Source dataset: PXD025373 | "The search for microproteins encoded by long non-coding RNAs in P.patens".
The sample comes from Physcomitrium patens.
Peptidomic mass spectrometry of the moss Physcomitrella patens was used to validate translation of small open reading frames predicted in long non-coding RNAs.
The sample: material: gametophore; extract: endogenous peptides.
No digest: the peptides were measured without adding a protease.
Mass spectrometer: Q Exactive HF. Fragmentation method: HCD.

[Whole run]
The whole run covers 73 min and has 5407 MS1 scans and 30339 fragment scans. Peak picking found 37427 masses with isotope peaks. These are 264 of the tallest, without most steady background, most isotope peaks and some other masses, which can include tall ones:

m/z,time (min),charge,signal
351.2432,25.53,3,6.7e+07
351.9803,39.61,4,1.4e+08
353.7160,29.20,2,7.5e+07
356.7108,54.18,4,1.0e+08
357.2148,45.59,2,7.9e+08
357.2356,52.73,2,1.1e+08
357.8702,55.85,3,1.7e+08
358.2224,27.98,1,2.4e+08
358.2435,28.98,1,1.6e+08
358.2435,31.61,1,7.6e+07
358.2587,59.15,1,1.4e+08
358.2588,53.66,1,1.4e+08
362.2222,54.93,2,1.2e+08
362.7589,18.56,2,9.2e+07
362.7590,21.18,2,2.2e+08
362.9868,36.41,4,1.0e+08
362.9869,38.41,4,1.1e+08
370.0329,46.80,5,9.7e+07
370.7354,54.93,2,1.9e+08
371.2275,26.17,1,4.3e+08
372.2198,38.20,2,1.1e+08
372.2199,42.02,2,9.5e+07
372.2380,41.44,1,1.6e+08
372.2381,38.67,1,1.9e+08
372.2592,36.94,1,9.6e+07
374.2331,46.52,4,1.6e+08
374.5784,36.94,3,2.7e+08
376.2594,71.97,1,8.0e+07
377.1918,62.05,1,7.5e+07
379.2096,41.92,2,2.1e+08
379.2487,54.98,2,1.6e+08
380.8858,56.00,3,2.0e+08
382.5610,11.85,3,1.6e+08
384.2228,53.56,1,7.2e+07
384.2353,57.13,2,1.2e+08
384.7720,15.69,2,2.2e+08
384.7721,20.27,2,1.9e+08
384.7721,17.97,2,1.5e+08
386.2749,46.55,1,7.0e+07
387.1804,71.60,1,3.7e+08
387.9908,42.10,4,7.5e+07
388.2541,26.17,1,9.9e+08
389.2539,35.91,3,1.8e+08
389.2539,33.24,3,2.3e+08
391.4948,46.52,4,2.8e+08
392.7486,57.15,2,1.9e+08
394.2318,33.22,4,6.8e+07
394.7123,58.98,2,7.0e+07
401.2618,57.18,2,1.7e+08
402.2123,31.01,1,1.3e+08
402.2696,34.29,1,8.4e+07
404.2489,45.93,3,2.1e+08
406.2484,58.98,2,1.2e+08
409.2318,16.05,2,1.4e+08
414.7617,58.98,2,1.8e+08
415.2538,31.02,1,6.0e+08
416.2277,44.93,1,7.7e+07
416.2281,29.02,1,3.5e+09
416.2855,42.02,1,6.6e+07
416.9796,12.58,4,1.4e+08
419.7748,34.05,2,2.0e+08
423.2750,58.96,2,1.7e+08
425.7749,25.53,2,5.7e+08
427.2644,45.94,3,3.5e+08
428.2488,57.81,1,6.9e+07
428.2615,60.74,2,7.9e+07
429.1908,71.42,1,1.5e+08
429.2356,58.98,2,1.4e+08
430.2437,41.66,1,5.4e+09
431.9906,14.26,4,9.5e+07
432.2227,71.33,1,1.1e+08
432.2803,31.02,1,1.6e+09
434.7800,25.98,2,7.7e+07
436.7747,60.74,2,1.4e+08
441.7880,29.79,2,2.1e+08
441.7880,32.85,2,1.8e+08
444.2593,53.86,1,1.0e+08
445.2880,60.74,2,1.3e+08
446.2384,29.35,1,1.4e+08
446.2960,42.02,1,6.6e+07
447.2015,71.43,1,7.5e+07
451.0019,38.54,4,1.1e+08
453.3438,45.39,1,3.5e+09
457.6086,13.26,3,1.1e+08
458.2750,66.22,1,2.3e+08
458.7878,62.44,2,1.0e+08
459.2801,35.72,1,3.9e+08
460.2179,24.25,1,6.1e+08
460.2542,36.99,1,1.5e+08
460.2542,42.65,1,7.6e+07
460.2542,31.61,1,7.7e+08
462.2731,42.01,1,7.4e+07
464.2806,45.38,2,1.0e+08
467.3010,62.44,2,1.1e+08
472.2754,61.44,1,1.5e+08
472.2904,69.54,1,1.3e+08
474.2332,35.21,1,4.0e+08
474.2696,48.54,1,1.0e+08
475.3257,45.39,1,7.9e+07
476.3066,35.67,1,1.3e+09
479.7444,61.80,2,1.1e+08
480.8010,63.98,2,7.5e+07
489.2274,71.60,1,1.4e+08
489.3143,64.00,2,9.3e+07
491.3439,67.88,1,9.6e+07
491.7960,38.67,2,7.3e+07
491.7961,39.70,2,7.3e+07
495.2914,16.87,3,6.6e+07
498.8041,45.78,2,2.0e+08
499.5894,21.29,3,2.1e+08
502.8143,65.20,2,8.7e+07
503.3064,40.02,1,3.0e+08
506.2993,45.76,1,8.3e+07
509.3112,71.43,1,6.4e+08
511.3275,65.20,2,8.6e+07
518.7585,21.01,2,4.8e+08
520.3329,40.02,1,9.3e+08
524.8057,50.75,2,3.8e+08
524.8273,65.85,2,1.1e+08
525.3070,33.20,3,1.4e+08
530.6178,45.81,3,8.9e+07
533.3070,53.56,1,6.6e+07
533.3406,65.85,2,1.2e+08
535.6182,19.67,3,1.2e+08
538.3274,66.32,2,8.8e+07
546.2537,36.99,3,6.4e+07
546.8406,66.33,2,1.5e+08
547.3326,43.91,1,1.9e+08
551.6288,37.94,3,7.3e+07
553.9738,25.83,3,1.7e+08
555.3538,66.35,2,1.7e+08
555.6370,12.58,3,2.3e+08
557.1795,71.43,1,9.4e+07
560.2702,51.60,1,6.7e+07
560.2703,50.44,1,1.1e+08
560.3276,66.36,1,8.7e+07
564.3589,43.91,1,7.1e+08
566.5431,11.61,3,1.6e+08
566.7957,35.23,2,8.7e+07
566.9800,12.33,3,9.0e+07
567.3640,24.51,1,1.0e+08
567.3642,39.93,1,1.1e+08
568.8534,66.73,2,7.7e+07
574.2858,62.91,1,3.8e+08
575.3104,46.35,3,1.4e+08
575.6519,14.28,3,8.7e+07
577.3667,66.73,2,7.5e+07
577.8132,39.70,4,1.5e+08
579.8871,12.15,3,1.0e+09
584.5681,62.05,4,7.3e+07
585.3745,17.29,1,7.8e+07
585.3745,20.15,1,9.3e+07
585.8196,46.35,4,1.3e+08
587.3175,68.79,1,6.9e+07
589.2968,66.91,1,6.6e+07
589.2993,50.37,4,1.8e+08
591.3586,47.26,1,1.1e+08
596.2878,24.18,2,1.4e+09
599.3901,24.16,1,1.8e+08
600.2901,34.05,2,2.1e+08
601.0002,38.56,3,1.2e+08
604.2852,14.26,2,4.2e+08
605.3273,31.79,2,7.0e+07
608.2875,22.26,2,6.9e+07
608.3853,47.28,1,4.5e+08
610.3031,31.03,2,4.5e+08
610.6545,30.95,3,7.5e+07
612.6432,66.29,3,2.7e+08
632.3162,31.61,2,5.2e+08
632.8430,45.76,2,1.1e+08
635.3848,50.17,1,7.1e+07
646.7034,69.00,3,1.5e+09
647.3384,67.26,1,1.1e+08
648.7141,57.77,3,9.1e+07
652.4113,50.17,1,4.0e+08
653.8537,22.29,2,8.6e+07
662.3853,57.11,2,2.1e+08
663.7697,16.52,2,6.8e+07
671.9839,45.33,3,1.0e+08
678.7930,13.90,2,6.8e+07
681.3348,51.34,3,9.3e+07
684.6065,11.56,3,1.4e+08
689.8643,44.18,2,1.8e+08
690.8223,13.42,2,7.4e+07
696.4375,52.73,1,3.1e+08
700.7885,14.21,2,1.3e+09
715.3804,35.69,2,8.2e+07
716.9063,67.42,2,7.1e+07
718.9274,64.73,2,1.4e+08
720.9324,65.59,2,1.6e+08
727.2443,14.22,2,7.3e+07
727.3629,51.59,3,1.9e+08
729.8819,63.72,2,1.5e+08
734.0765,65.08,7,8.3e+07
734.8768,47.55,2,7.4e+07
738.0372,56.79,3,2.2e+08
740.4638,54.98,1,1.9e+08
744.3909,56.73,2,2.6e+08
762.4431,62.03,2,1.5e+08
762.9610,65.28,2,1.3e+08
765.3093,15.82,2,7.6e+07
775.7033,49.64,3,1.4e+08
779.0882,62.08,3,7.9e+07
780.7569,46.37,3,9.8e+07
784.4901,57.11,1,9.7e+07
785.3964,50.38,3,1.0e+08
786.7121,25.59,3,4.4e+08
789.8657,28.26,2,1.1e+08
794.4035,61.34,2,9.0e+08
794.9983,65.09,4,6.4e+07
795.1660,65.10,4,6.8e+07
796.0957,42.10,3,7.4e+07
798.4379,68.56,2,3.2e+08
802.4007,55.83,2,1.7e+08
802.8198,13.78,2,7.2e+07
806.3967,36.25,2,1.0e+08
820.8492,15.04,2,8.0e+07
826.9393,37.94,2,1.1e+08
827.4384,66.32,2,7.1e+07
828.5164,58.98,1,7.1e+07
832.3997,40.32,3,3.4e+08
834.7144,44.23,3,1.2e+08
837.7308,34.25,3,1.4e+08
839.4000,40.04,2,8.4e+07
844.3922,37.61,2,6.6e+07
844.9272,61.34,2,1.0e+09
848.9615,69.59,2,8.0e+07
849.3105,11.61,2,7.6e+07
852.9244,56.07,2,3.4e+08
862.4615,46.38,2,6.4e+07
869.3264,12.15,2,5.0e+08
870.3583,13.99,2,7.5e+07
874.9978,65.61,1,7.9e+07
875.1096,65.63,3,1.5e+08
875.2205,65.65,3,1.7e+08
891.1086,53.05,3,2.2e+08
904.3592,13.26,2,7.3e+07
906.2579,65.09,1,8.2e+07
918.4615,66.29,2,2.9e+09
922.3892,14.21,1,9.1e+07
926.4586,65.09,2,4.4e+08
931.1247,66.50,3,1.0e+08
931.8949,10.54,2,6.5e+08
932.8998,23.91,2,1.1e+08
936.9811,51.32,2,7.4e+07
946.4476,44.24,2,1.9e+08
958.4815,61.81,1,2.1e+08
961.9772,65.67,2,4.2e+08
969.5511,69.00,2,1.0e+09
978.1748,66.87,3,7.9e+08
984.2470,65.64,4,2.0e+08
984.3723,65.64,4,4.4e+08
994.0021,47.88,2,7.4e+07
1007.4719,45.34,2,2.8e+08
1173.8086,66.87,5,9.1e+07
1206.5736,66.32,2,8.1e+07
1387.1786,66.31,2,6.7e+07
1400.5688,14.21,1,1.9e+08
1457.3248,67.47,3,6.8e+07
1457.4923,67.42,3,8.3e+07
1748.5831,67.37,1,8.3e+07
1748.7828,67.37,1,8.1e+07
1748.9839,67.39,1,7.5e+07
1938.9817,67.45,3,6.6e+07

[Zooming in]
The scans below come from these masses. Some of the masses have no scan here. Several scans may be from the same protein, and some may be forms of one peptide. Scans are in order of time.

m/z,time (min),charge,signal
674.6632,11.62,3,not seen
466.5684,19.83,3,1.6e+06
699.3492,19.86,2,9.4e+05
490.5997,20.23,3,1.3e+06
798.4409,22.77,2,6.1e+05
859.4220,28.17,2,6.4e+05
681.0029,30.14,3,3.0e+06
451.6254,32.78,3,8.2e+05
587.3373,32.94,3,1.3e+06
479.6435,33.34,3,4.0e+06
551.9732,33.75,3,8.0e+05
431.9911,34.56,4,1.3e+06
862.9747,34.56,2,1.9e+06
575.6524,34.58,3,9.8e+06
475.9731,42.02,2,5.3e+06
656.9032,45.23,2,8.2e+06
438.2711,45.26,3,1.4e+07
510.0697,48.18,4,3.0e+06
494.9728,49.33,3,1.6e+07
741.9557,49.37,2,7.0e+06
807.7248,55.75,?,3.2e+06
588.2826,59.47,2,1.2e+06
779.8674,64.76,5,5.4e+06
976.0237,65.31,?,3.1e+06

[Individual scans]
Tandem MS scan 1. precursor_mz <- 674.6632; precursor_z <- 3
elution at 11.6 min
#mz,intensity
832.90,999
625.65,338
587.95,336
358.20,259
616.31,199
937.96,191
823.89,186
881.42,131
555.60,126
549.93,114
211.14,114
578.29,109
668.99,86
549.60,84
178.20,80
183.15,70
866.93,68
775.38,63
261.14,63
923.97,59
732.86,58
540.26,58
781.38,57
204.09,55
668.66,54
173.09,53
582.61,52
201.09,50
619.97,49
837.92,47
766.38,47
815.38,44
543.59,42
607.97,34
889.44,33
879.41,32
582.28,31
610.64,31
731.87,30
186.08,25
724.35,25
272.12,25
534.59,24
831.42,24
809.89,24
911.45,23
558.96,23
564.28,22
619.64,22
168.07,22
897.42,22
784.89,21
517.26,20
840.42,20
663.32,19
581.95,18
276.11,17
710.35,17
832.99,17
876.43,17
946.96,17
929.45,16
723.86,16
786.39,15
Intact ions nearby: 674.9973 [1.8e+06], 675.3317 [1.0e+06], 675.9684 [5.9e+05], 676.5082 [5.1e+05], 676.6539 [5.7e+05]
Peak assignments: y2 at 261.14 | y3 at 358.20 | y14^2 at 840.42 | y16^2 at 911.45 | y16^3 at 607.97 | b2 at 201.09 | b3 at 272.12 | b8 at 879.41 | b13^2 at 731.87 | b14^2 at 775.38 | b15^2 at 832.90 | b16^2 at 881.42 | b17^2 at 937.96 | y15-18^2 at 866.93 | b14-18^2 at 766.38 | b15-18^2 at 823.89 | b17-17^2 at 929.45 | a2 at 173.09 | precursor-18^3 at 668.66 | precursor-17^3 at 668.99 | internal PL-28 at 183.15 | internal PL at 211.14
Best candidate: AEAAHQRDRNKANSDPLE
Certainty: 99%
Source protein: CP12 domain-containing protein (LOC112278044, A0A2K1IBX6)

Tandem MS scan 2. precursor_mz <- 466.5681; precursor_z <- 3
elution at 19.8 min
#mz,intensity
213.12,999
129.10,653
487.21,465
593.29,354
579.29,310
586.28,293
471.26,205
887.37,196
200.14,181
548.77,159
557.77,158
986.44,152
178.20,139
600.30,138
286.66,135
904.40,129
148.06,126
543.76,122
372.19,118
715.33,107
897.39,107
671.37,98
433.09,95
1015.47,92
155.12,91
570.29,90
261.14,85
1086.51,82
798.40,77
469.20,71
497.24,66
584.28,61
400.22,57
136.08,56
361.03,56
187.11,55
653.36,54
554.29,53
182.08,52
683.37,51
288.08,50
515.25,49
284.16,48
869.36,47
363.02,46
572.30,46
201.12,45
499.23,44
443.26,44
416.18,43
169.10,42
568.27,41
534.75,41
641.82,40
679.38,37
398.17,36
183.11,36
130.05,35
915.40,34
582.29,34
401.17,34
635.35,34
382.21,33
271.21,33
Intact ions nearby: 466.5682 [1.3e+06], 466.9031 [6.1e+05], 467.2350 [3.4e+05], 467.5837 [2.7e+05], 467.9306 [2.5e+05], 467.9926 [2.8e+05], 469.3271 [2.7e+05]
Peak assignments: y2 at 213.12 | y3 at 284.16 | y7 at 683.37 | y8 at 798.40 | b2 at 200.14 | b4 at 372.19 | b5 at 487.21 | b6 at 600.30 | b7 at 715.33 | b9 at 887.37 | b10 at 1015.47 | b11^2 at 557.77 | b12^2 at 593.29 | b13^2 at 641.82 | b2-17 at 183.11 | b5-18 at 469.20 | b6-18 at 582.29 | b9-18 at 869.36 | b10-18^2 at 499.23 | b11-18^2 at 548.77 | b12-18^2 at 584.28 | a6 at 572.30 | internal AP at 169.10 | internal GDD at 288.08 | internal GDKV at 400.22 | internal GDDI at 401.17 | internal KGDD at 416.18
Best candidate: AKGDDIDGDKVAPP
Certainty: 99%
Source protein: Phosphate transporter (LOC112275027, A0A2K1IPB6)

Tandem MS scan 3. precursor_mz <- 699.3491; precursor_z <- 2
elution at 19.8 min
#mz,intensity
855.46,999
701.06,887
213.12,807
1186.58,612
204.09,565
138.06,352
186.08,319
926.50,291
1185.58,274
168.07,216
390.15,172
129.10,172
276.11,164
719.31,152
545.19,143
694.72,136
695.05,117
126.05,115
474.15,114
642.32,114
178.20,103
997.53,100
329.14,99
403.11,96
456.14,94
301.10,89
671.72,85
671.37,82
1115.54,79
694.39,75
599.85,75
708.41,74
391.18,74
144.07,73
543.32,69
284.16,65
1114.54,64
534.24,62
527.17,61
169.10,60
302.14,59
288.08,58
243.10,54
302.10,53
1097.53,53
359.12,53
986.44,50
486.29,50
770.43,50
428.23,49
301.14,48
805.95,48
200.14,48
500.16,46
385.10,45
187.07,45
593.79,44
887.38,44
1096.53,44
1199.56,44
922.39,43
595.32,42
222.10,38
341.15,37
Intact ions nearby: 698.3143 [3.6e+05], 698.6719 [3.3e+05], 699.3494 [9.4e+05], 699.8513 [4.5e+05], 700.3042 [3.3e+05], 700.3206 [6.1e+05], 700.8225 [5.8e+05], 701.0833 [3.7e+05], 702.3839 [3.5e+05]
Same neutral mass as scan 2, at another charge and at about the same time. Recurring here: scan 2's b2, b9, y2 and y3.
Peak assignments: y2 at 213.12 | y3 at 284.16 | b2 at 200.14 | b9 at 887.38 | b11 at 1114.54 | b12 at 1185.58 | b11-18 at 1096.53 | b11-18+i at 1097.53 | b11+i at 1115.54
Best candidate: AKGDDIDGDKVAPP
Certainty: 85%
Close rivals: something else 15%
Source protein: Phosphate transporter (LOC112275027, A0A2K1IPB6)

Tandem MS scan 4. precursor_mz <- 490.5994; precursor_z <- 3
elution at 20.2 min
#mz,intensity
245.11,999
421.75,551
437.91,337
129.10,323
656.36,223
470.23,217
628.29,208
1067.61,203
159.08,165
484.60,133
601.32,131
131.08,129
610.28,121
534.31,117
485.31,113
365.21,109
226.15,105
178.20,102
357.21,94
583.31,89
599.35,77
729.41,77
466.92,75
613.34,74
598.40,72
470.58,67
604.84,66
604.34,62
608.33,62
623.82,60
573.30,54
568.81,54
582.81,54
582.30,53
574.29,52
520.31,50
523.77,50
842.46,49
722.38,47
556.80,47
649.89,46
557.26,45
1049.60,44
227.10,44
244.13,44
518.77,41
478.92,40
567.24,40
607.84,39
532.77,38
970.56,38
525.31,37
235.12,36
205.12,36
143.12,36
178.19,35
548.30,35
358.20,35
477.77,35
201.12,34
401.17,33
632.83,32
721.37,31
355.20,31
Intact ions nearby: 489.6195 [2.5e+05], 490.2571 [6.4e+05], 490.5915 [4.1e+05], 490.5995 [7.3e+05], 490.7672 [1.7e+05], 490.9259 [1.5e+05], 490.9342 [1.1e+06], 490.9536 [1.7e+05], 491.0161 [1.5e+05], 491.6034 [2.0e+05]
Peak assignments: y2 at 245.11 | y3 at 358.20 | y5 at 601.32 | y6 at 729.41 | y6^2 at 365.21 | y7^2 at 421.75 | y10^2 at 607.84 | y11^2 at 656.36 | y11^3 at 437.91 | y12^3 at 466.92 | b2 at 159.08 | b6 at 628.29 | b10^2 at 556.80 | b11^2 at 613.34 | y2-18 at 227.10 | y5-18 at 583.31 | b6-18 at 610.28 | b11-18^2 at 604.34 | a2 at 131.08 | precursor-18^3 at 484.60 | internal PK at 226.15 | internal KD at 244.13 | internal PKE at 355.20 | internal DIK at 357.21 | internal PKED at 470.23 | internal IKDK at 485.31 | b11-18^2+i at 604.84
Best candidate: ASPKEDIKDKIPE
Certainty: 99%
Source protein: CP12 domain-containing protein (LOC112278044, A0A2K1IBX6)

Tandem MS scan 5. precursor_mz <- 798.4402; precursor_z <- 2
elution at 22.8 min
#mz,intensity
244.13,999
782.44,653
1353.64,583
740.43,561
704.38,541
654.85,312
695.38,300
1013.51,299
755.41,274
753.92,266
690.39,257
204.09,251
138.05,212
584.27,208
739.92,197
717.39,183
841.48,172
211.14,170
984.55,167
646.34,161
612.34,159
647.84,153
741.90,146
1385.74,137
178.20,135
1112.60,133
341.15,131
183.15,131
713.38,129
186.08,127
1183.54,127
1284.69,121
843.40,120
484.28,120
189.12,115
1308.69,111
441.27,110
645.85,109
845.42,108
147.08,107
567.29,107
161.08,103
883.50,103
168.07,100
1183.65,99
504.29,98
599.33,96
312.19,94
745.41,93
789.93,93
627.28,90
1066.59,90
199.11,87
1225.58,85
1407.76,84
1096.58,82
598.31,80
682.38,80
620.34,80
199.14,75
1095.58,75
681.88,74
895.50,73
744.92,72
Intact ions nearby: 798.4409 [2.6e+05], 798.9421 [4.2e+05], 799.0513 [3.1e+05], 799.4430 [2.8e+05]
Peak assignments: y2 at 189.12 | y8 at 755.41 | y9 at 883.50 | y10 at 984.55 | y11 at 1112.60 | y12 at 1183.65 | y13 at 1284.69 | y14 at 1385.74 | y15^2 at 741.90 | b2 at 211.14 | b3 at 312.19 | b5 at 484.28 | b6 at 612.34 | b7 at 713.38 | b8 at 841.48 | b10 at 1066.59 | b13 at 1308.69 | b13^2 at 654.85 | b14 at 1407.76 | b14^2 at 704.38 | b15^2 at 753.92 | y11-17 at 1095.58 | b7-18 at 695.38 | b13-18^2 at 645.85 | b13-17^2 at 646.34 | b15-18^2 at 744.92 | b15-17^2 at 745.41 | a2 at 183.15 | precursor-17^2 at 789.93 | internal PT at 199.11 | internal VV at 199.14 | internal PQGGQV at 567.29 | y11-17+i at 1096.58
Best candidate: LPTTAQTKPQGGQVVA
Certainty: 99%
Source protein: 20 kDa chaperonin, chloroplastic (LOC112272813, A0A2K1IX56)

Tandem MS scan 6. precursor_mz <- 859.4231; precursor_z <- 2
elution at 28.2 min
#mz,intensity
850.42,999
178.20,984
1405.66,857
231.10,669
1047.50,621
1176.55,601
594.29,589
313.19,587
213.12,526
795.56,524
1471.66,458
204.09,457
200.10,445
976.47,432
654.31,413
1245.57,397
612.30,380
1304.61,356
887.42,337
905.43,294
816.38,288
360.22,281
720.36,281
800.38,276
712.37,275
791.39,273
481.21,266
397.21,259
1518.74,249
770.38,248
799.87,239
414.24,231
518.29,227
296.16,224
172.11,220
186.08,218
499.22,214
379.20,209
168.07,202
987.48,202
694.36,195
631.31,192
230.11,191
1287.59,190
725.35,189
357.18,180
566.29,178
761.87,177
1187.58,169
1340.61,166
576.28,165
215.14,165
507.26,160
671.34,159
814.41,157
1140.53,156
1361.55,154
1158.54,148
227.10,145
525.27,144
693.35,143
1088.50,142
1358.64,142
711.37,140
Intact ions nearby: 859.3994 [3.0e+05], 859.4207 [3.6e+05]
Peak assignments: y4 at 360.22 | y6 at 518.29 | y8 at 720.36 | y9 at 791.39 | y10 at 905.43 | y11 at 976.47 | y12 at 1047.50 | y13 at 1176.55 | y14 at 1304.61 | y15 at 1405.66 | y16 at 1518.74 | b2 at 200.10 | b3 at 313.19 | b4 at 414.24 | b6 at 671.34 | b13 at 1287.59 | y10-18 at 887.42 | y13-18 at 1158.54 | b3-17 at 296.16 | b4-17 at 397.21 | b5-17 at 525.27 | b6-17 at 654.31 | b7-17 at 725.35 | b14-18 at 1340.61 | b16-18^2 at 770.38 | a2 at 172.11 | precursor-18^2 at 850.42 | internal LT at 215.14 | internal TQ at 230.11
Best candidate: QALTQEAANASDSAKAAA
Certainty: 99%
Source protein: Uncharacterized protein (LOC112275582, A9U1X9)

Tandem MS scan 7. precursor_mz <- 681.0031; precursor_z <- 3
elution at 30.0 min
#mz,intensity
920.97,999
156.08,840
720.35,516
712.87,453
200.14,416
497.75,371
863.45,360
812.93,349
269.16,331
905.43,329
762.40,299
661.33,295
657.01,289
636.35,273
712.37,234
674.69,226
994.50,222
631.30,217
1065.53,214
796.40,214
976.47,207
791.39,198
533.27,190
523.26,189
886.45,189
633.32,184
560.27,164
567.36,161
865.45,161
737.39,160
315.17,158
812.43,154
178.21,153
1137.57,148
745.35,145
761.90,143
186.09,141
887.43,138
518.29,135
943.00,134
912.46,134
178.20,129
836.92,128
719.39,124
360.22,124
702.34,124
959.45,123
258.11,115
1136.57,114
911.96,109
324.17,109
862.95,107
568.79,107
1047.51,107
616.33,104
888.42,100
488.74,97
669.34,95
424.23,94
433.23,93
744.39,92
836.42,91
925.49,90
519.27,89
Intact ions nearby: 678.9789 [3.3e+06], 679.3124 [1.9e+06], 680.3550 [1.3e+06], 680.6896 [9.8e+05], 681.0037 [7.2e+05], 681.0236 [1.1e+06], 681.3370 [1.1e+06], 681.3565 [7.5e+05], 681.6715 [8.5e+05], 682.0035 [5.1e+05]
Against scan 6, the neutral mass is about 323.16 Da heavier. Shared peaks include that scan's y4, y6, y8, y9, y10, y11 and y12. Shifted by that mass: that scan's b2 to 523.26 (b5 here), b3 to 636.35 (b6 here), b4 to 737.39 (b7 here), b6 to 994.50 (b9 here).
Peak assignments: y4 at 360.22 | y6 at 518.29 | y7 at 633.32 | y8 at 720.35 | y9 at 791.39 | y10 at 905.43 | y11 at 976.47 | y12 at 1047.51 | b3 at 324.17 | b5 at 523.26 | b6 at 636.35 | b7 at 737.39 | b8 at 865.45 | b8^2 at 433.23 | b9 at 994.50 | b9^2 at 497.75 | b10 at 1065.53 | b10^2 at 533.27 | b11 at 1136.57 | b11^2 at 568.79 | b13^2 at 661.33 | y8-18 at 702.34 | y11-17 at 959.45 | b7-18 at 719.39 | b8-18^2 at 424.23 | b11-17^2 at 560.27 | b11+i at 1137.57
Best candidate: SVHQALTQEAANASDSAKAAA
Certainty: 99%
Source protein: Uncharacterized protein (LOC112275582, A9U1X9)
Probable co-eluting peptide: AKDTTVGAATQAKDAAGNVLH (3+, m/z 680.36): y1 at 156.08 | b2 at 200.14 | y2 at 269.16 | b3 at 315.17 | b6 at 616.33 | b8 at 744.39 | y8 at 796.40

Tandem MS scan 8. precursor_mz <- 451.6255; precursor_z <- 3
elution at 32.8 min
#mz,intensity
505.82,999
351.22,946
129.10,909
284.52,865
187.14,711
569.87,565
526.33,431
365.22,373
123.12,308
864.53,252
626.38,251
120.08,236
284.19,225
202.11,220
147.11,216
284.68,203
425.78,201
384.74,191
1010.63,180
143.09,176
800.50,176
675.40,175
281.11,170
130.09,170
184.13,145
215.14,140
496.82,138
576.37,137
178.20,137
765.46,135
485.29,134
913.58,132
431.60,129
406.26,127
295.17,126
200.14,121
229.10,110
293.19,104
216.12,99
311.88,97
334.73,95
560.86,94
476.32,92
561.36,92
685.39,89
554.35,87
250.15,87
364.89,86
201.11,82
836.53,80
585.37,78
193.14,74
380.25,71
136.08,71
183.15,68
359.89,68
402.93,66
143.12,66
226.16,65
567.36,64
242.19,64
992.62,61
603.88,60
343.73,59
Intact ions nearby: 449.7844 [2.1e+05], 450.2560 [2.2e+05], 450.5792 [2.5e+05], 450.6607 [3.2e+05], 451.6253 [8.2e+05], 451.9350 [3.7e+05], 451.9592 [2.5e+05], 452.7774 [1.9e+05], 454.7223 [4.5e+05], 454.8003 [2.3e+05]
Peak assignments: y1 at 147.11 | y7 at 800.50 | y8 at 913.58 | y9 at 1010.63 | y9^2 at 505.82 | y10^2 at 569.87 | y10^3 at 380.25 | b2 at 215.14 | b10^2 at 554.35 | b11^2 at 603.88 | y1-18 at 129.10 | y1-17 at 130.09 | y9-18 at 992.62 | y9-18^2 at 496.82 | y10-18^2 at 560.86 | y10-17^2 at 561.36 | a2 at 187.14
Best candidate: TLKPLGDRILVK
Certainty: 99%
Source protein: 20 kDa chaperonin, chloroplastic (LOC112272813, A0A2K1IX56)

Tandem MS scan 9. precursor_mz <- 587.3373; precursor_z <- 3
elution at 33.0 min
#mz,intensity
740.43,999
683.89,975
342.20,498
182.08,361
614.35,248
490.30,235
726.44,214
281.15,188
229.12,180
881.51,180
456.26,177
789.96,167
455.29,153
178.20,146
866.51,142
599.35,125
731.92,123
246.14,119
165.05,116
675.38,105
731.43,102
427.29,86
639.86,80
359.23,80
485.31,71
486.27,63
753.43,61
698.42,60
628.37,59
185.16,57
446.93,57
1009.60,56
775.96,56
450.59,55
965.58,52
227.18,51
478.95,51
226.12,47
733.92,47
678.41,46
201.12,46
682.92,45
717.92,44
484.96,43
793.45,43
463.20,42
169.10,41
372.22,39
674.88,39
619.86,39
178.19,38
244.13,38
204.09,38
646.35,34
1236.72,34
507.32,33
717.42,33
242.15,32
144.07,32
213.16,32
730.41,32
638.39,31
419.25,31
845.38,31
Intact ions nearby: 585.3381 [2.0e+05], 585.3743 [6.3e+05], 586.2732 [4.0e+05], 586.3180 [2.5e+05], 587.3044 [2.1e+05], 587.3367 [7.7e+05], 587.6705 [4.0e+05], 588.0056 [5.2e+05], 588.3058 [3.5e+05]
Peak assignments: y1 at 182.08 | y2 at 281.15 | b2 at 244.13 | b3 at 372.22 | b4 at 485.31 | b5 at 614.35 | b8 at 881.51 | b9 at 1009.60 | b12^2 at 619.86 | b13^2 at 683.89 | b14^2 at 740.43 | b15^2 at 789.96 | b2-18 at 226.12 | b13-18^2 at 674.88 | b13-17^2 at 675.38 | b14-18^2 at 731.43 | b14-17^2 at 731.92 | internal PA at 169.10 | internal IV-28 at 185.16 | internal IV at 213.16 | internal QI at 242.15
Best candidate: DKKLEPAVKTGAQIVY
Certainty: 99%
Source protein: 20 kDa chaperonin, chloroplastic (LOC112272813, A0A2K1IX56)

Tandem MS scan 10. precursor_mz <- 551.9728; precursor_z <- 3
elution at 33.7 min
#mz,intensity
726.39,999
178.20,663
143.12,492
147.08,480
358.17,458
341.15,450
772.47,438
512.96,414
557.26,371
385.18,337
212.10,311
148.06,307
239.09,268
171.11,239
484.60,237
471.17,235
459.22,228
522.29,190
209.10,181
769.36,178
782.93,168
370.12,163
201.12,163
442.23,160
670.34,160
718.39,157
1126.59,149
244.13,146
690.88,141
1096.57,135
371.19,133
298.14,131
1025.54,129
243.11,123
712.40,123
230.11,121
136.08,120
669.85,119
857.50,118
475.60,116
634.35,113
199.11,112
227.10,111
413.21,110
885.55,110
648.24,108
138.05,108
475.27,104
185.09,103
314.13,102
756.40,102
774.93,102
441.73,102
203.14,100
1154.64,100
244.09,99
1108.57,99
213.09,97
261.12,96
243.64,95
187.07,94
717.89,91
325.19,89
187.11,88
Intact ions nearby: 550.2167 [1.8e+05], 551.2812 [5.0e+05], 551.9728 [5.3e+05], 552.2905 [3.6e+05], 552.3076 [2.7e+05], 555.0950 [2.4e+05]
Peak assignments: y2 at 203.14 | b2 at 185.09 | b4 at 442.23 | b5 at 557.26 | b6 at 670.34 | b10 at 1154.64 | b12^2 at 690.88 | b13^2 at 726.39 | b14^2 at 782.93 | y14-18^2 at 774.93
Best candidate: SPKEDIKDKIPEAIA
Certainty: 98%
Source protein: CP12 domain-containing protein (LOC112278044, A0A2K1IBX6)

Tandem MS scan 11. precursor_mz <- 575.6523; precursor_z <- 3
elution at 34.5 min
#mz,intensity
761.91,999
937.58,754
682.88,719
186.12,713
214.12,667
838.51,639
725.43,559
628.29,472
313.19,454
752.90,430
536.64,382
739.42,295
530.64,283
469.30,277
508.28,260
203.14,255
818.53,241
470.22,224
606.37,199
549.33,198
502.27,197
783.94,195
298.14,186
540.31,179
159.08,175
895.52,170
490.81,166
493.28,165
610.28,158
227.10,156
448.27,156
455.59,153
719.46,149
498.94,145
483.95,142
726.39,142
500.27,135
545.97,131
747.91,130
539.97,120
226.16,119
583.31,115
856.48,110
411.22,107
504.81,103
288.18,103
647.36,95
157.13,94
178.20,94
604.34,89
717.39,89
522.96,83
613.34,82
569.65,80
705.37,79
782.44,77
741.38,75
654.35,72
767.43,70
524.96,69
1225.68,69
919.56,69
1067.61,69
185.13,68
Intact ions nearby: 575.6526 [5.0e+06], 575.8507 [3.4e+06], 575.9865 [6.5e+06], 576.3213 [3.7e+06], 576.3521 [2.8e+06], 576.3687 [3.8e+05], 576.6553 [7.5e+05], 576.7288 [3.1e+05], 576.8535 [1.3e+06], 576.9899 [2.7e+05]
Relative to scan 10, this peptide measures about 71.04 Da heavier. Recurring here: that scan's y2. Moved by the same mass, divided by the ion's charge: that scan's b5 to 628.29 (b6 here), b6 to 741.38 (b7 here), b10 to 1225.68 (b11 here), b12^2 to 726.39 (b13^2 here), b13^2 to 761.91 (b14^2 here).
Peak assignments: y2 at 203.14 | y5 at 500.27 | y8 at 856.48 | y10^2 at 549.33 | y14^2 at 783.94 | y14^3 at 522.96 | b2 at 159.08 | b6 at 628.29 | b7 at 741.38 | b11 at 1225.68 | b13^2 at 726.39 | b14^2 at 761.91 | y2-18 at 185.13 | b6-18 at 610.28 | b11-18^2 at 604.34 | b13-18^2 at 717.39 | b14-18^2 at 752.90 | precursor-18^3 at 569.65 | internal PEA at 298.14 | internal SPK at 313.19 | internal IPEA at 411.22 | internal PKED at 470.22 | internal PKEDI at 583.31
Best candidate: ASPKEDIKDKIPEAIA
Certainty: 99%
Source protein: CP12 domain-containing protein (LOC112278044, A0A2K1IBX6)

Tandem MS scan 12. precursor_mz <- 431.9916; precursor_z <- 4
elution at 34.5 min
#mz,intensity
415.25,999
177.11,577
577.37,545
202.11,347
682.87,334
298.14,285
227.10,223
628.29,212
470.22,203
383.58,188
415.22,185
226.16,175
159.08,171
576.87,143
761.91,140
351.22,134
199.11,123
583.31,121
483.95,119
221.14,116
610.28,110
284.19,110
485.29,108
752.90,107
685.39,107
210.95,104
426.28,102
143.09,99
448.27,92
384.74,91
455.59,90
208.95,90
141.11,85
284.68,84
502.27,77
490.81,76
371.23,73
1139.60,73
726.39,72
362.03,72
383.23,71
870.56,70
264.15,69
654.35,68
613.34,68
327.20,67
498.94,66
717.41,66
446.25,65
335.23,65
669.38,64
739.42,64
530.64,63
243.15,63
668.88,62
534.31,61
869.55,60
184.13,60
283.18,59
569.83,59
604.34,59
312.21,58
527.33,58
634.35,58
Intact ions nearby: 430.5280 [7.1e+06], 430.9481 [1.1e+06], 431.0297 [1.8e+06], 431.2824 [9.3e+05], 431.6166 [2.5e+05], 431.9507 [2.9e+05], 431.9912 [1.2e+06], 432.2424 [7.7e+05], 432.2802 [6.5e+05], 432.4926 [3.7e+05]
The same neutral mass as scan 11, at another charge and at about the same time. Shared peaks include that scan's b2, b6, b13^2 and b14^2.
Peak assignments: y7^2 at 371.23 | b2 at 159.08 | b6 at 628.29 | b13^2 at 726.39 | b14^2 at 761.91 | b6-18 at 610.28 | b11-18^2 at 604.34 | b14-18^2 at 752.90
Best candidate: ASPKEDIKDKIPEAIA
Certainty: 90%
Source protein: CP12 domain-containing protein (LOC112278044, A0A2K1IBX6)

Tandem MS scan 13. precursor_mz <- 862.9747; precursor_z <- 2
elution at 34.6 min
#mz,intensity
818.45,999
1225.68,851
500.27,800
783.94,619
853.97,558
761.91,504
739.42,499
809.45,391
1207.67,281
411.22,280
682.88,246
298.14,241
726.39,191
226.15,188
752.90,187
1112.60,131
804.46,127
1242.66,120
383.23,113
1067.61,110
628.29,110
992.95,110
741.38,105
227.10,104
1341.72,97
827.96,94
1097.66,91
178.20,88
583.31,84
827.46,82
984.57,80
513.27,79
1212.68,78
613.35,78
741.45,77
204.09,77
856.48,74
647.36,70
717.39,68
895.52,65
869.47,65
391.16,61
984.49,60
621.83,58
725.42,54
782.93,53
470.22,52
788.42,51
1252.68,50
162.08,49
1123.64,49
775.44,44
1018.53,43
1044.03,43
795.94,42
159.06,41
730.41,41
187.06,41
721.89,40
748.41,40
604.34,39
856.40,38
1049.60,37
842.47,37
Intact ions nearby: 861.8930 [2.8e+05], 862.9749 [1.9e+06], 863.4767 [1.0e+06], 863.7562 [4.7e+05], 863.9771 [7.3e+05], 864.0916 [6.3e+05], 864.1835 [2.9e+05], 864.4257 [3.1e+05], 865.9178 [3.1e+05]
Same neutral mass as scan 11, at another charge and at about the same time. Shared peaks include that scan's b6, b7, b11, b13^2, b14^2, y5, y8 and y14^2.
Peak assignments: y5 at 500.27 | y7 at 741.45 | y8 at 856.48 | y9 at 984.57 | y10 at 1097.66 | y11 at 1212.68 | y12 at 1341.72 | y14^2 at 783.94 | y15^2 at 827.46 | b5 at 513.27 | b6 at 628.29 | b7 at 741.38 | b8 at 869.47 | b10 at 1112.60 | b11 at 1225.68 | b13^2 at 726.39 | b14^2 at 761.91 | b15^2 at 818.45 | b11-18 at 1207.67 | b11-18^2 at 604.34 | b13-18^2 at 717.39 | b14-18^2 at 752.90 | b15-18^2 at 809.45 | precursor-18^2 at 853.97 | internal PK at 226.15 | internal PE at 227.10 | internal PEA at 298.14 | internal IPEA at 411.22 | internal PKED at 470.22 | internal PKEDI at 583.31 | y15^2+i at 827.96
Best candidate: ASPKEDIKDKIPEAIA
Certainty: 99%
Source protein: CP12 domain-containing protein (LOC112278044, A0A2K1IBX6)

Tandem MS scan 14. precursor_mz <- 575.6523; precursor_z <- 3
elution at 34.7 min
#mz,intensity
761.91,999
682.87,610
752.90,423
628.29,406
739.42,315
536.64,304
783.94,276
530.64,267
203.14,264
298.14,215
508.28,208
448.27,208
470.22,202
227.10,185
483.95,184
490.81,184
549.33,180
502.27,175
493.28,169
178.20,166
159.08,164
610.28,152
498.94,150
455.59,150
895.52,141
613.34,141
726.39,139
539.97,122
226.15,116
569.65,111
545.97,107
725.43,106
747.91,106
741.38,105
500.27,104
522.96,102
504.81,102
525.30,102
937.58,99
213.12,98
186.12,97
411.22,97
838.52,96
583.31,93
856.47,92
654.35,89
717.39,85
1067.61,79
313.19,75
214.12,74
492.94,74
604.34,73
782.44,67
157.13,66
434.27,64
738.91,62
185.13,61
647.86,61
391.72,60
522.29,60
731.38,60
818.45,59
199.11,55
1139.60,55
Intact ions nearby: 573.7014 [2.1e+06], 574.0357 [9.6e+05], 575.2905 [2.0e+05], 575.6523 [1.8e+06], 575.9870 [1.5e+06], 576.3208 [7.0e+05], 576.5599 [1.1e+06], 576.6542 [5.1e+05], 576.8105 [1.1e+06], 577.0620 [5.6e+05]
The same precursor as scan 11 and at about the same time. Shared peaks include that scan's b13^2, b14^2, y2, y5, y8, y10^2, y14^2 and y14^3.
Peak assignments: y2 at 203.14 | y5 at 500.27 | y8 at 856.47 | y10^2 at 549.33 | y14^2 at 783.94 | y14^3 at 522.96 | b2 at 159.08 | b6 at 628.29 | b7 at 741.38 | b13^2 at 726.39 | b14^2 at 761.91 | b15^2 at 818.45 | y2-18 at 185.13 | b6-18 at 610.28 | b11-18^2 at 604.34 | b13-18^2 at 717.39 | b14-18^2 at 752.90 | precursor-18^3 at 569.65 | internal PEA at 298.14 | internal SPK at 313.19 | internal IPEA at 411.22 | internal PKED at 470.22 | internal PKEDI at 583.31
Best candidate: ASPKEDIKDKIPEAIA
Certainty: 99%
Source protein: CP12 domain-containing protein (LOC112278044, A0A2K1IBX6)

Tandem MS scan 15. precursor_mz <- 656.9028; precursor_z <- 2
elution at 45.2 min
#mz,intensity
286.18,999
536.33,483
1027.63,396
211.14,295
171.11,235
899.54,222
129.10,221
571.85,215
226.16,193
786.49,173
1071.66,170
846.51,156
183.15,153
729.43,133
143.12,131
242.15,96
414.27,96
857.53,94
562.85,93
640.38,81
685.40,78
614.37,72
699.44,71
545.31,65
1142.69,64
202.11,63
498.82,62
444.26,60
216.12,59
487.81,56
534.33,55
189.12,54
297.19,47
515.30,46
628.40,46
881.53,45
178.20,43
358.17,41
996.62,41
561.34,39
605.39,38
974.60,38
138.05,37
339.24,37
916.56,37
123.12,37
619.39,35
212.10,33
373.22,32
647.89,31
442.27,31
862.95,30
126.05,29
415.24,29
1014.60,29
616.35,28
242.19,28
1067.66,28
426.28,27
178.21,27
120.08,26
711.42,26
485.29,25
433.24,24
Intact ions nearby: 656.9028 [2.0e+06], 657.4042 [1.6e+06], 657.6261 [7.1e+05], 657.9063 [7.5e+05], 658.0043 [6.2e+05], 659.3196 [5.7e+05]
Peak assignments: y2 at 189.12 | y3 at 286.18 | y4 at 414.27 | y6 at 628.40 | y7 at 699.44 | y8 at 846.51 | y9 at 974.60 | y9^2 at 487.81 | y10 at 1071.66 | y10^2 at 536.33 | y11 at 1142.69 | y11^2 at 571.85 | b2 at 171.11 | b3 at 242.15 | b6 at 614.37 | b7 at 685.40 | b9 at 899.54 | b10 at 1027.63 | b11^2 at 562.85 | b12^2 at 619.39 | b9-18 at 881.53 | a2 at 143.12 | internal PL-28 at 183.15 | internal PL at 211.14 | internal PK at 226.16 | internal LK at 242.19 | internal APK at 297.19 | internal LKP at 339.24 | internal PKF at 373.22 | internal FATL at 433.24 | internal APKF at 444.26 | internal PKFAT at 545.31 | imm(F) at 120.08
Best candidate: AVAPKFATLKPLG
Certainty: 99%
Source protein: 20 kDa chaperonin, chloroplastic (LOC112272813, A0A2K1IX56)

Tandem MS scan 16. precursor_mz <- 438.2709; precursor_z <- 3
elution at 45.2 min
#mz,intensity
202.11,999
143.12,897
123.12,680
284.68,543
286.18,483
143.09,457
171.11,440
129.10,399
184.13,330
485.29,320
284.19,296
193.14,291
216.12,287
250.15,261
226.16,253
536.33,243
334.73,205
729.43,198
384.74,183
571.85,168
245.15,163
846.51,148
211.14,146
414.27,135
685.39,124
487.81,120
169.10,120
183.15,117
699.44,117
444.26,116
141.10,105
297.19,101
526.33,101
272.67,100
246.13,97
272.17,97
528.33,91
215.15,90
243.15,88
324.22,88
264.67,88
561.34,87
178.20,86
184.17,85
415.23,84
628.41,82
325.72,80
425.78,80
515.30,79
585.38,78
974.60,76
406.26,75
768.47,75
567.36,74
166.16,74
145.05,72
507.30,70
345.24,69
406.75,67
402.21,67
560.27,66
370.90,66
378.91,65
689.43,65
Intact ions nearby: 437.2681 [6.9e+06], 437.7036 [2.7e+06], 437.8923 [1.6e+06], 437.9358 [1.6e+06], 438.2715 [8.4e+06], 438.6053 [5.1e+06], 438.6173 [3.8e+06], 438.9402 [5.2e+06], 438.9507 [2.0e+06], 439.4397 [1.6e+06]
Same neutral mass as scan 15, in a different charge state and at about the same time. The peaks in common include scan 15's y4, y6, y7, y8, y9, y9^2, y10^2 and y11^2.
Peak assignments: y3 at 286.18 | y4 at 414.27 | y6 at 628.41 | y7 at 699.44 | y8 at 846.51 | y9 at 974.60 | y9^2 at 487.81 | y10^2 at 536.33 | y11^2 at 571.85 | b2 at 171.11 | a2 at 143.12 | internal APK at 297.19 | internal APKF at 444.26
Best candidate: AVAPKFATLKPLG
Certainty: 99%
Source protein: 20 kDa chaperonin, chloroplastic (LOC112272813, A0A2K1IX56)

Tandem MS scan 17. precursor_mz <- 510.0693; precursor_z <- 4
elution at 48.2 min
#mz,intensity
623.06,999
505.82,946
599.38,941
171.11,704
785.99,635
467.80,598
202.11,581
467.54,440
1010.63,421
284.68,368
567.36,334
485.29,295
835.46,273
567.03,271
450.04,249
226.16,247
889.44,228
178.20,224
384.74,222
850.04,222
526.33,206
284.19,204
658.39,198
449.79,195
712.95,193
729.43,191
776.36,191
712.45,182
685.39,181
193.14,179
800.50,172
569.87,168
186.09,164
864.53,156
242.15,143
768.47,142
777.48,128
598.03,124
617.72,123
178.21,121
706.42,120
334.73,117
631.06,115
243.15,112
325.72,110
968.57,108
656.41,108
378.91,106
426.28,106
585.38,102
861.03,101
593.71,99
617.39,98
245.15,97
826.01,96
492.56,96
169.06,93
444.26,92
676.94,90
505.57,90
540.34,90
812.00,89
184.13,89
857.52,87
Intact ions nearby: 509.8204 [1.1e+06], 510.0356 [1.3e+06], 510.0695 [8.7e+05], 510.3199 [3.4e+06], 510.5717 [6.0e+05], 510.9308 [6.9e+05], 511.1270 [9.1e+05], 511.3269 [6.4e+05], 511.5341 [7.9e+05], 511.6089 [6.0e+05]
Relative to scan 8, the neutral mass is about 684.39 Da heavier. The peaks in common include scan 8's y7, y9, y9^2 and y10^2.
Peak assignments: y7 at 800.50 | y9 at 1010.63 | y9^2 at 505.82 | y10^2 at 569.87 | y12^2 at 676.94 | y13^2 at 712.45 | y14^2 at 785.99 | y15^2 at 850.04 | y15^3 at 567.03 | y16^3 at 599.38 | y16^4 at 449.79 | y17^3 at 623.06 | y17^4 at 467.54 | b2 at 171.11 | b3 at 242.15 | b17^3 at 598.03 | b18^3 at 631.06 | y14-17^2 at 777.48 | precursor-18^4 at 505.57 | internal PK at 226.16 | internal APKF at 444.26 | internal PKFATL at 658.39 | y16^4+i at 450.04 | y17^4+i at 467.80 | y15^3+i at 567.36 | y13^2+i at 712.95
Best candidate: AVAPKFATLKPLGDRILVK
Certainty: 99%
Source protein: 20 kDa chaperonin, chloroplastic (LOC112272813, A0A2K1IX56)

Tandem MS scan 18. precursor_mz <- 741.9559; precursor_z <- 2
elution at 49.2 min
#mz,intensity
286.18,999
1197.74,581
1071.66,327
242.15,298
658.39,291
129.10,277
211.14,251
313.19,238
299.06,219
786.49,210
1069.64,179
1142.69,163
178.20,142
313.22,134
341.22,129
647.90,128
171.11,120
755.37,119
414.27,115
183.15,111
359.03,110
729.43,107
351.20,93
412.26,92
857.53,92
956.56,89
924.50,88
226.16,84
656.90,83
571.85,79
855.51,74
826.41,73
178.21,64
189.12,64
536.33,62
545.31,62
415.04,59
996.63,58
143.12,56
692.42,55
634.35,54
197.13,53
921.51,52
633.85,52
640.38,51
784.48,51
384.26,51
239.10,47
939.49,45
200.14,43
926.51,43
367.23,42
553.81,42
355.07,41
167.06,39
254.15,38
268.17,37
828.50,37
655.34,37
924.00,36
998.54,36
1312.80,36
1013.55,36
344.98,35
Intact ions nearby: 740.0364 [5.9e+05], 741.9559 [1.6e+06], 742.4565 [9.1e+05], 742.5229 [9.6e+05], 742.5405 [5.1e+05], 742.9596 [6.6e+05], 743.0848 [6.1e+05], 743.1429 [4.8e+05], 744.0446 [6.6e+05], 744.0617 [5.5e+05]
Relative to scan 15, the neutral mass is about 170.11 Da heavier. Shared peaks include scan 15's y2, y3, y4, y10, y10^2, y11 and y11^2. Moved by the same mass: that scan's b2 to 341.22 (b4 here), b3 to 412.26 (b5 here), b6 to 784.48 (b8 here), b7 to 855.51 (b9 here), b9 to 1069.64 (b11 here).
Peak assignments: y2 at 189.12 | y3 at 286.18 | y4 at 414.27 | y10 at 1071.66 | y10^2 at 536.33 | y11 at 1142.69 | y11^2 at 571.85 | y13 at 1312.80 | y13^2 at 656.90 | y14^2 at 692.42 | b2 at 171.11 | b3 at 242.15 | b4 at 341.22 | b5 at 412.26 | b8 at 784.48 | b9 at 855.51 | b10 at 956.56 | b11 at 1069.64 | b12 at 1197.74 | b13^2 at 647.90 | y3-18 at 268.17 | y8-18 at 828.50 | a2 at 143.12 | a4 at 313.22 | a5 at 384.26 | internal PL-28 at 183.15 | internal PL at 211.14 | internal PK at 226.16 | internal AAVA at 313.19 | internal PKFAT at 545.31 | internal PKFATL at 658.39
Best candidate: VAAVAPKFATLKPLG
Certainty: 99%
Source protein: 20 kDa chaperonin, chloroplastic (LOC112272813, A0A2K1IX56)

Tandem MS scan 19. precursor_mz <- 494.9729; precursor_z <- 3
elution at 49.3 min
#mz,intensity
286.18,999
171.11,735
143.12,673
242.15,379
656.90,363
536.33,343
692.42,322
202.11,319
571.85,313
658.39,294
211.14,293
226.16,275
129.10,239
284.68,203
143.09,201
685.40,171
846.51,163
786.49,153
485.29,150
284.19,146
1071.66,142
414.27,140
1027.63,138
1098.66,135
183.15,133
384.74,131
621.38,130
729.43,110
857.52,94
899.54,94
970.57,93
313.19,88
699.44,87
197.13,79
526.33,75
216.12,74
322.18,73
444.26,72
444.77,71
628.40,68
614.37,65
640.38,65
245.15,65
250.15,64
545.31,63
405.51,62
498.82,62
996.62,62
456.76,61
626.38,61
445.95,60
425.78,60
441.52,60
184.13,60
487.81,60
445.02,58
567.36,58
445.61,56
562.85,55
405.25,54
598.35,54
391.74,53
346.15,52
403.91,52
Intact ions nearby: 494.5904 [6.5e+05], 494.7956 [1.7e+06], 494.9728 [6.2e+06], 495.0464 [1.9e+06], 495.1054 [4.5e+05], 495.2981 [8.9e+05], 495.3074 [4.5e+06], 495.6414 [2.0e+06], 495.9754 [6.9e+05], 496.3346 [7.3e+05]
The same neutral mass as scan 18, in a different charge state and at about the same time. Recurring here: that scan's b3, y3, y4, y10, y10^2, y11^2, y13^2 and y14^2.
Peak assignments: y3 at 286.18 | y4 at 414.27 | y6 at 628.40 | y7 at 699.44 | y8 at 846.51 | y9^2 at 487.81 | y10 at 1071.66 | y10^2 at 536.33 | y11^2 at 571.85 | y12^2 at 621.38 | y13^2 at 656.90 | y14^2 at 692.42 | b2 at 171.11 | b3 at 242.15 | y11-18^2 at 562.85 | a2 at 143.12 | internal PL-28 at 183.15 | internal PL at 211.14 | internal PK at 226.16 | internal AAVA at 313.19 | internal APKF at 444.26 | internal PKFAT at 545.31 | internal PKFATL at 658.39
Best candidate: VAAVAPKFATLKPLG
Certainty: 99%
Source protein: 20 kDa chaperonin, chloroplastic (LOC112272813, A0A2K1IX56)

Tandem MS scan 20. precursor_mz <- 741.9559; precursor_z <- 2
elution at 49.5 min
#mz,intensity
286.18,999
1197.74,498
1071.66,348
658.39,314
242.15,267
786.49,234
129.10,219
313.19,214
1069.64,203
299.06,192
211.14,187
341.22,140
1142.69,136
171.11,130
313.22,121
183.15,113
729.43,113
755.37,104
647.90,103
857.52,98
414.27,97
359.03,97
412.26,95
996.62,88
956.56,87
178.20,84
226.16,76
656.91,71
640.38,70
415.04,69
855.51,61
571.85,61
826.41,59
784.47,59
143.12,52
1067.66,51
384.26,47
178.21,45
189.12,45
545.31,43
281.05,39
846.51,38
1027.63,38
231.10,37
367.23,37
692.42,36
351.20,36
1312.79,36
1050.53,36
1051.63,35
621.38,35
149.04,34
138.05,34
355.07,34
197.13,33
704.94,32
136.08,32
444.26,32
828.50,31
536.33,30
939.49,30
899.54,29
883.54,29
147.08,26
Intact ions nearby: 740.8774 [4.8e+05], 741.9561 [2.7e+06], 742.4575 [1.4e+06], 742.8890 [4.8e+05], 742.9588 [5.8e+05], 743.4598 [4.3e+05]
Same precursor as scan 18 and at about the same time. Shared peaks include scan 18's y4, y10, y10^2, y11, y11^2, y13, y13^2 and y14^2.
Peak assignments: y2 at 189.12 | y3 at 286.18 | y4 at 414.27 | y8 at 846.51 | y10 at 1071.66 | y10^2 at 536.33 | y11 at 1142.69 | y11^2 at 571.85 | y12^2 at 621.38 | y13 at 1312.79 | y13^2 at 656.91 | y14^2 at 692.42 | b2 at 171.11 | b3 at 242.15 | b4 at 341.22 | b5 at 412.26 | b8 at 784.47 | b9 at 855.51 | b10 at 956.56 | b11 at 1069.64 | b12 at 1197.74 | b13^2 at 647.90 | y8-18 at 828.50 | b11-18 at 1051.63 | a2 at 143.12 | a4 at 313.22 | a5 at 384.26 | internal PL-28 at 183.15 | internal PL at 211.14 | internal PK at 226.16 | internal AAVA at 313.19 | internal APKF at 444.26 | internal PKFAT at 545.31 | internal PKFATL at 658.39
Best candidate: VAAVAPKFATLKPLG
Certainty: 99%
Source protein: 20 kDa chaperonin, chloroplastic (LOC112272813, A0A2K1IX56)

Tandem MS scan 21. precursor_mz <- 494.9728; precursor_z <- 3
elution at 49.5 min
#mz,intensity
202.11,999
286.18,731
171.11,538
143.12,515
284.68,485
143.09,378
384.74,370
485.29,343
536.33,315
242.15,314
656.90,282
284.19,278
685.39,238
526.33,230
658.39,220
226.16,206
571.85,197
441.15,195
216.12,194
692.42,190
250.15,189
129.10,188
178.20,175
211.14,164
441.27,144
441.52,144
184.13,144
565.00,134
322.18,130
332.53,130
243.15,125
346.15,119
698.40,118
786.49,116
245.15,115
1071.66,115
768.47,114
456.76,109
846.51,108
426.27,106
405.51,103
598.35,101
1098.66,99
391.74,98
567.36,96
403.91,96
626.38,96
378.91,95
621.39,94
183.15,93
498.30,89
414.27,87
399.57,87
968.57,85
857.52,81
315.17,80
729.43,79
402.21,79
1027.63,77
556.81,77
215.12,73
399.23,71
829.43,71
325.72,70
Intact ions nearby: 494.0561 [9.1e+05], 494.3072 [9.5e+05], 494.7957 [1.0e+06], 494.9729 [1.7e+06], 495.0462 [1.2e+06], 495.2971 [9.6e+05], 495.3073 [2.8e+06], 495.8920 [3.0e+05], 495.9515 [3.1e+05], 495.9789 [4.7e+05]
The same precursor as scan 19 and at about the same time. Shared peaks include that scan's y4, y8, y10, y10^2, y11^2, y12^2, y13^2 and y14^2.
Peak assignments: y3 at 286.18 | y4 at 414.27 | y8 at 846.51 | y10 at 1071.66 | y10^2 at 536.33 | y11^2 at 571.85 | y12^2 at 621.39 | y13^2 at 656.90 | y14^2 at 692.42 | b2 at 171.11 | b3 at 242.15 | a2 at 143.12 | internal PKFATL at 658.39
Best candidate: VAAVAPKFATLKPLG
Certainty: 99%
Source protein: 20 kDa chaperonin, chloroplastic (LOC112272813, A0A2K1IX56)

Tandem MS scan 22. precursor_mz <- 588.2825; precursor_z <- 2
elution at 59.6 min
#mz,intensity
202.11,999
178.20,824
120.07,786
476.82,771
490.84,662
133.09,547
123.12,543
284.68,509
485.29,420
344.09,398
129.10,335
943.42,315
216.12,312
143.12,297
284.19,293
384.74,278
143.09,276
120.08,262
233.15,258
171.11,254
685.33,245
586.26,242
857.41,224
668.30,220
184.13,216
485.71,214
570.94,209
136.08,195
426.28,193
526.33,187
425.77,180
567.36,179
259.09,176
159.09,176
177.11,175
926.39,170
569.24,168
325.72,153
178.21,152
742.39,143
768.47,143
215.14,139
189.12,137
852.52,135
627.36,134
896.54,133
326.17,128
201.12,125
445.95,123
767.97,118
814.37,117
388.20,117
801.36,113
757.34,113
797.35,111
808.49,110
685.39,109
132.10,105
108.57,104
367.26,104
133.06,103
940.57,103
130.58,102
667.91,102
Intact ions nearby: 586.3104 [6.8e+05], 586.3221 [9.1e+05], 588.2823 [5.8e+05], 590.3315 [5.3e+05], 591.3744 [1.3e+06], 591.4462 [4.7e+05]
Peak assignments: y1 at 120.07 | y2 at 233.15 | b2 at 171.11 | b5 at 586.26 | b6 at 685.33 | b7 at 814.37 | b8 at 943.42 | y2-18 at 215.14 | y7-18 at 801.36 | b5-17 at 569.24 | b6-17 at 668.30 | b7-17 at 797.35 | b8-17 at 926.39 | a2 at 143.12 | imm(W) at 159.09
Best candidate: VAWDNVEELT
Certainty: 95%
Source protein: CP12 domain-containing protein (LOC112278044, A0A2K1IBX6)

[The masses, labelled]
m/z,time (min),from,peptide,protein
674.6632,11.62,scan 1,AEAAHQRDRNKANSDPLE,CP12 domain-containing protein (A0A2K1IBX6)
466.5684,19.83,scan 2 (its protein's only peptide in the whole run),AKGDDIDGDKVAPP,Phosphate transporter (A0A2K1IPB6) (rests on one peptide)
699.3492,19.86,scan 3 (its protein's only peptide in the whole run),AKGDDIDGDKVAPP,Phosphate transporter (A0A2K1IPB6) (rests on one peptide)
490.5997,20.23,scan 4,ASPKEDIKDKIPE,CP12 domain-containing protein (A0A2K1IBX6)
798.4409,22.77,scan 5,LPTTAQTKPQGGQVVA,"20 kDa chaperonin, chloroplastic (A0A2K1IX56)"
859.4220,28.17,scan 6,QALTQEAANASDSAKAAA,Uncharacterized protein (A9U1X9)
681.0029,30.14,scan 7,SVHQALTQEAANASDSAKAAA,Uncharacterized protein (A9U1X9)
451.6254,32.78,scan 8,TLKPLGDRILVK,"20 kDa chaperonin, chloroplastic (A0A2K1IX56)"
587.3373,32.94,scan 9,DKKLEPAVKTGAQIVY,"20 kDa chaperonin, chloroplastic (A0A2K1IX56)"
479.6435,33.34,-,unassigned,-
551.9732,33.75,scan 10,SPKEDIKDKIPEAIA,CP12 domain-containing protein (A0A2K1IBX6)
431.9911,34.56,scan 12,ASPKEDIKDKIPEAIA,CP12 domain-containing protein (A0A2K1IBX6)
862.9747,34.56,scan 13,ASPKEDIKDKIPEAIA,CP12 domain-containing protein (A0A2K1IBX6)
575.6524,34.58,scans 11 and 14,ASPKEDIKDKIPEAIA,CP12 domain-containing protein (A0A2K1IBX6)
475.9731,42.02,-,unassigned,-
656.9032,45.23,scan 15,AVAPKFATLKPLG,"20 kDa chaperonin, chloroplastic (A0A2K1IX56)"
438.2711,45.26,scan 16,AVAPKFATLKPLG,"20 kDa chaperonin, chloroplastic (A0A2K1IX56)"
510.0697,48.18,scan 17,AVAPKFATLKPLGDRILVK,"20 kDa chaperonin, chloroplastic (A0A2K1IX56)"
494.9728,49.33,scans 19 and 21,VAAVAPKFATLKPLG,"20 kDa chaperonin, chloroplastic (A0A2K1IX56)"
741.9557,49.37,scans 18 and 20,VAAVAPKFATLKPLG,"20 kDa chaperonin, chloroplastic (A0A2K1IX56)"
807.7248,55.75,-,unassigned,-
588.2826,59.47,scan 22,VAWDNVEELT,CP12 domain-containing protein (A0A2K1IBX6)
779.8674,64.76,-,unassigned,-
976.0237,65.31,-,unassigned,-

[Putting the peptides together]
- Scans 1, 4, 10, 11, 12, 13, 14 and 22: 5 peptides of CP12 domain-containing protein (LOC112278044, A0A2K1IBX6). These scans cover residues 50-65 and 82-109 of its 126 residues.
- Scans 5, 8, 9, 15, 16, 17, 18, 19, 20 and 21: 6 peptides of 20 kDa chaperonin, chloroplastic (LOC112272813, A0A2K1IX56). These scans cover residues 53-73, 87-102 and 111-126 of its 254 residues.
- Scans 6 and 7: 2 peptides of Uncharacterized protein (LOC112275582, A9U1X9). These scans cover residues 284-304 of its 304 residues.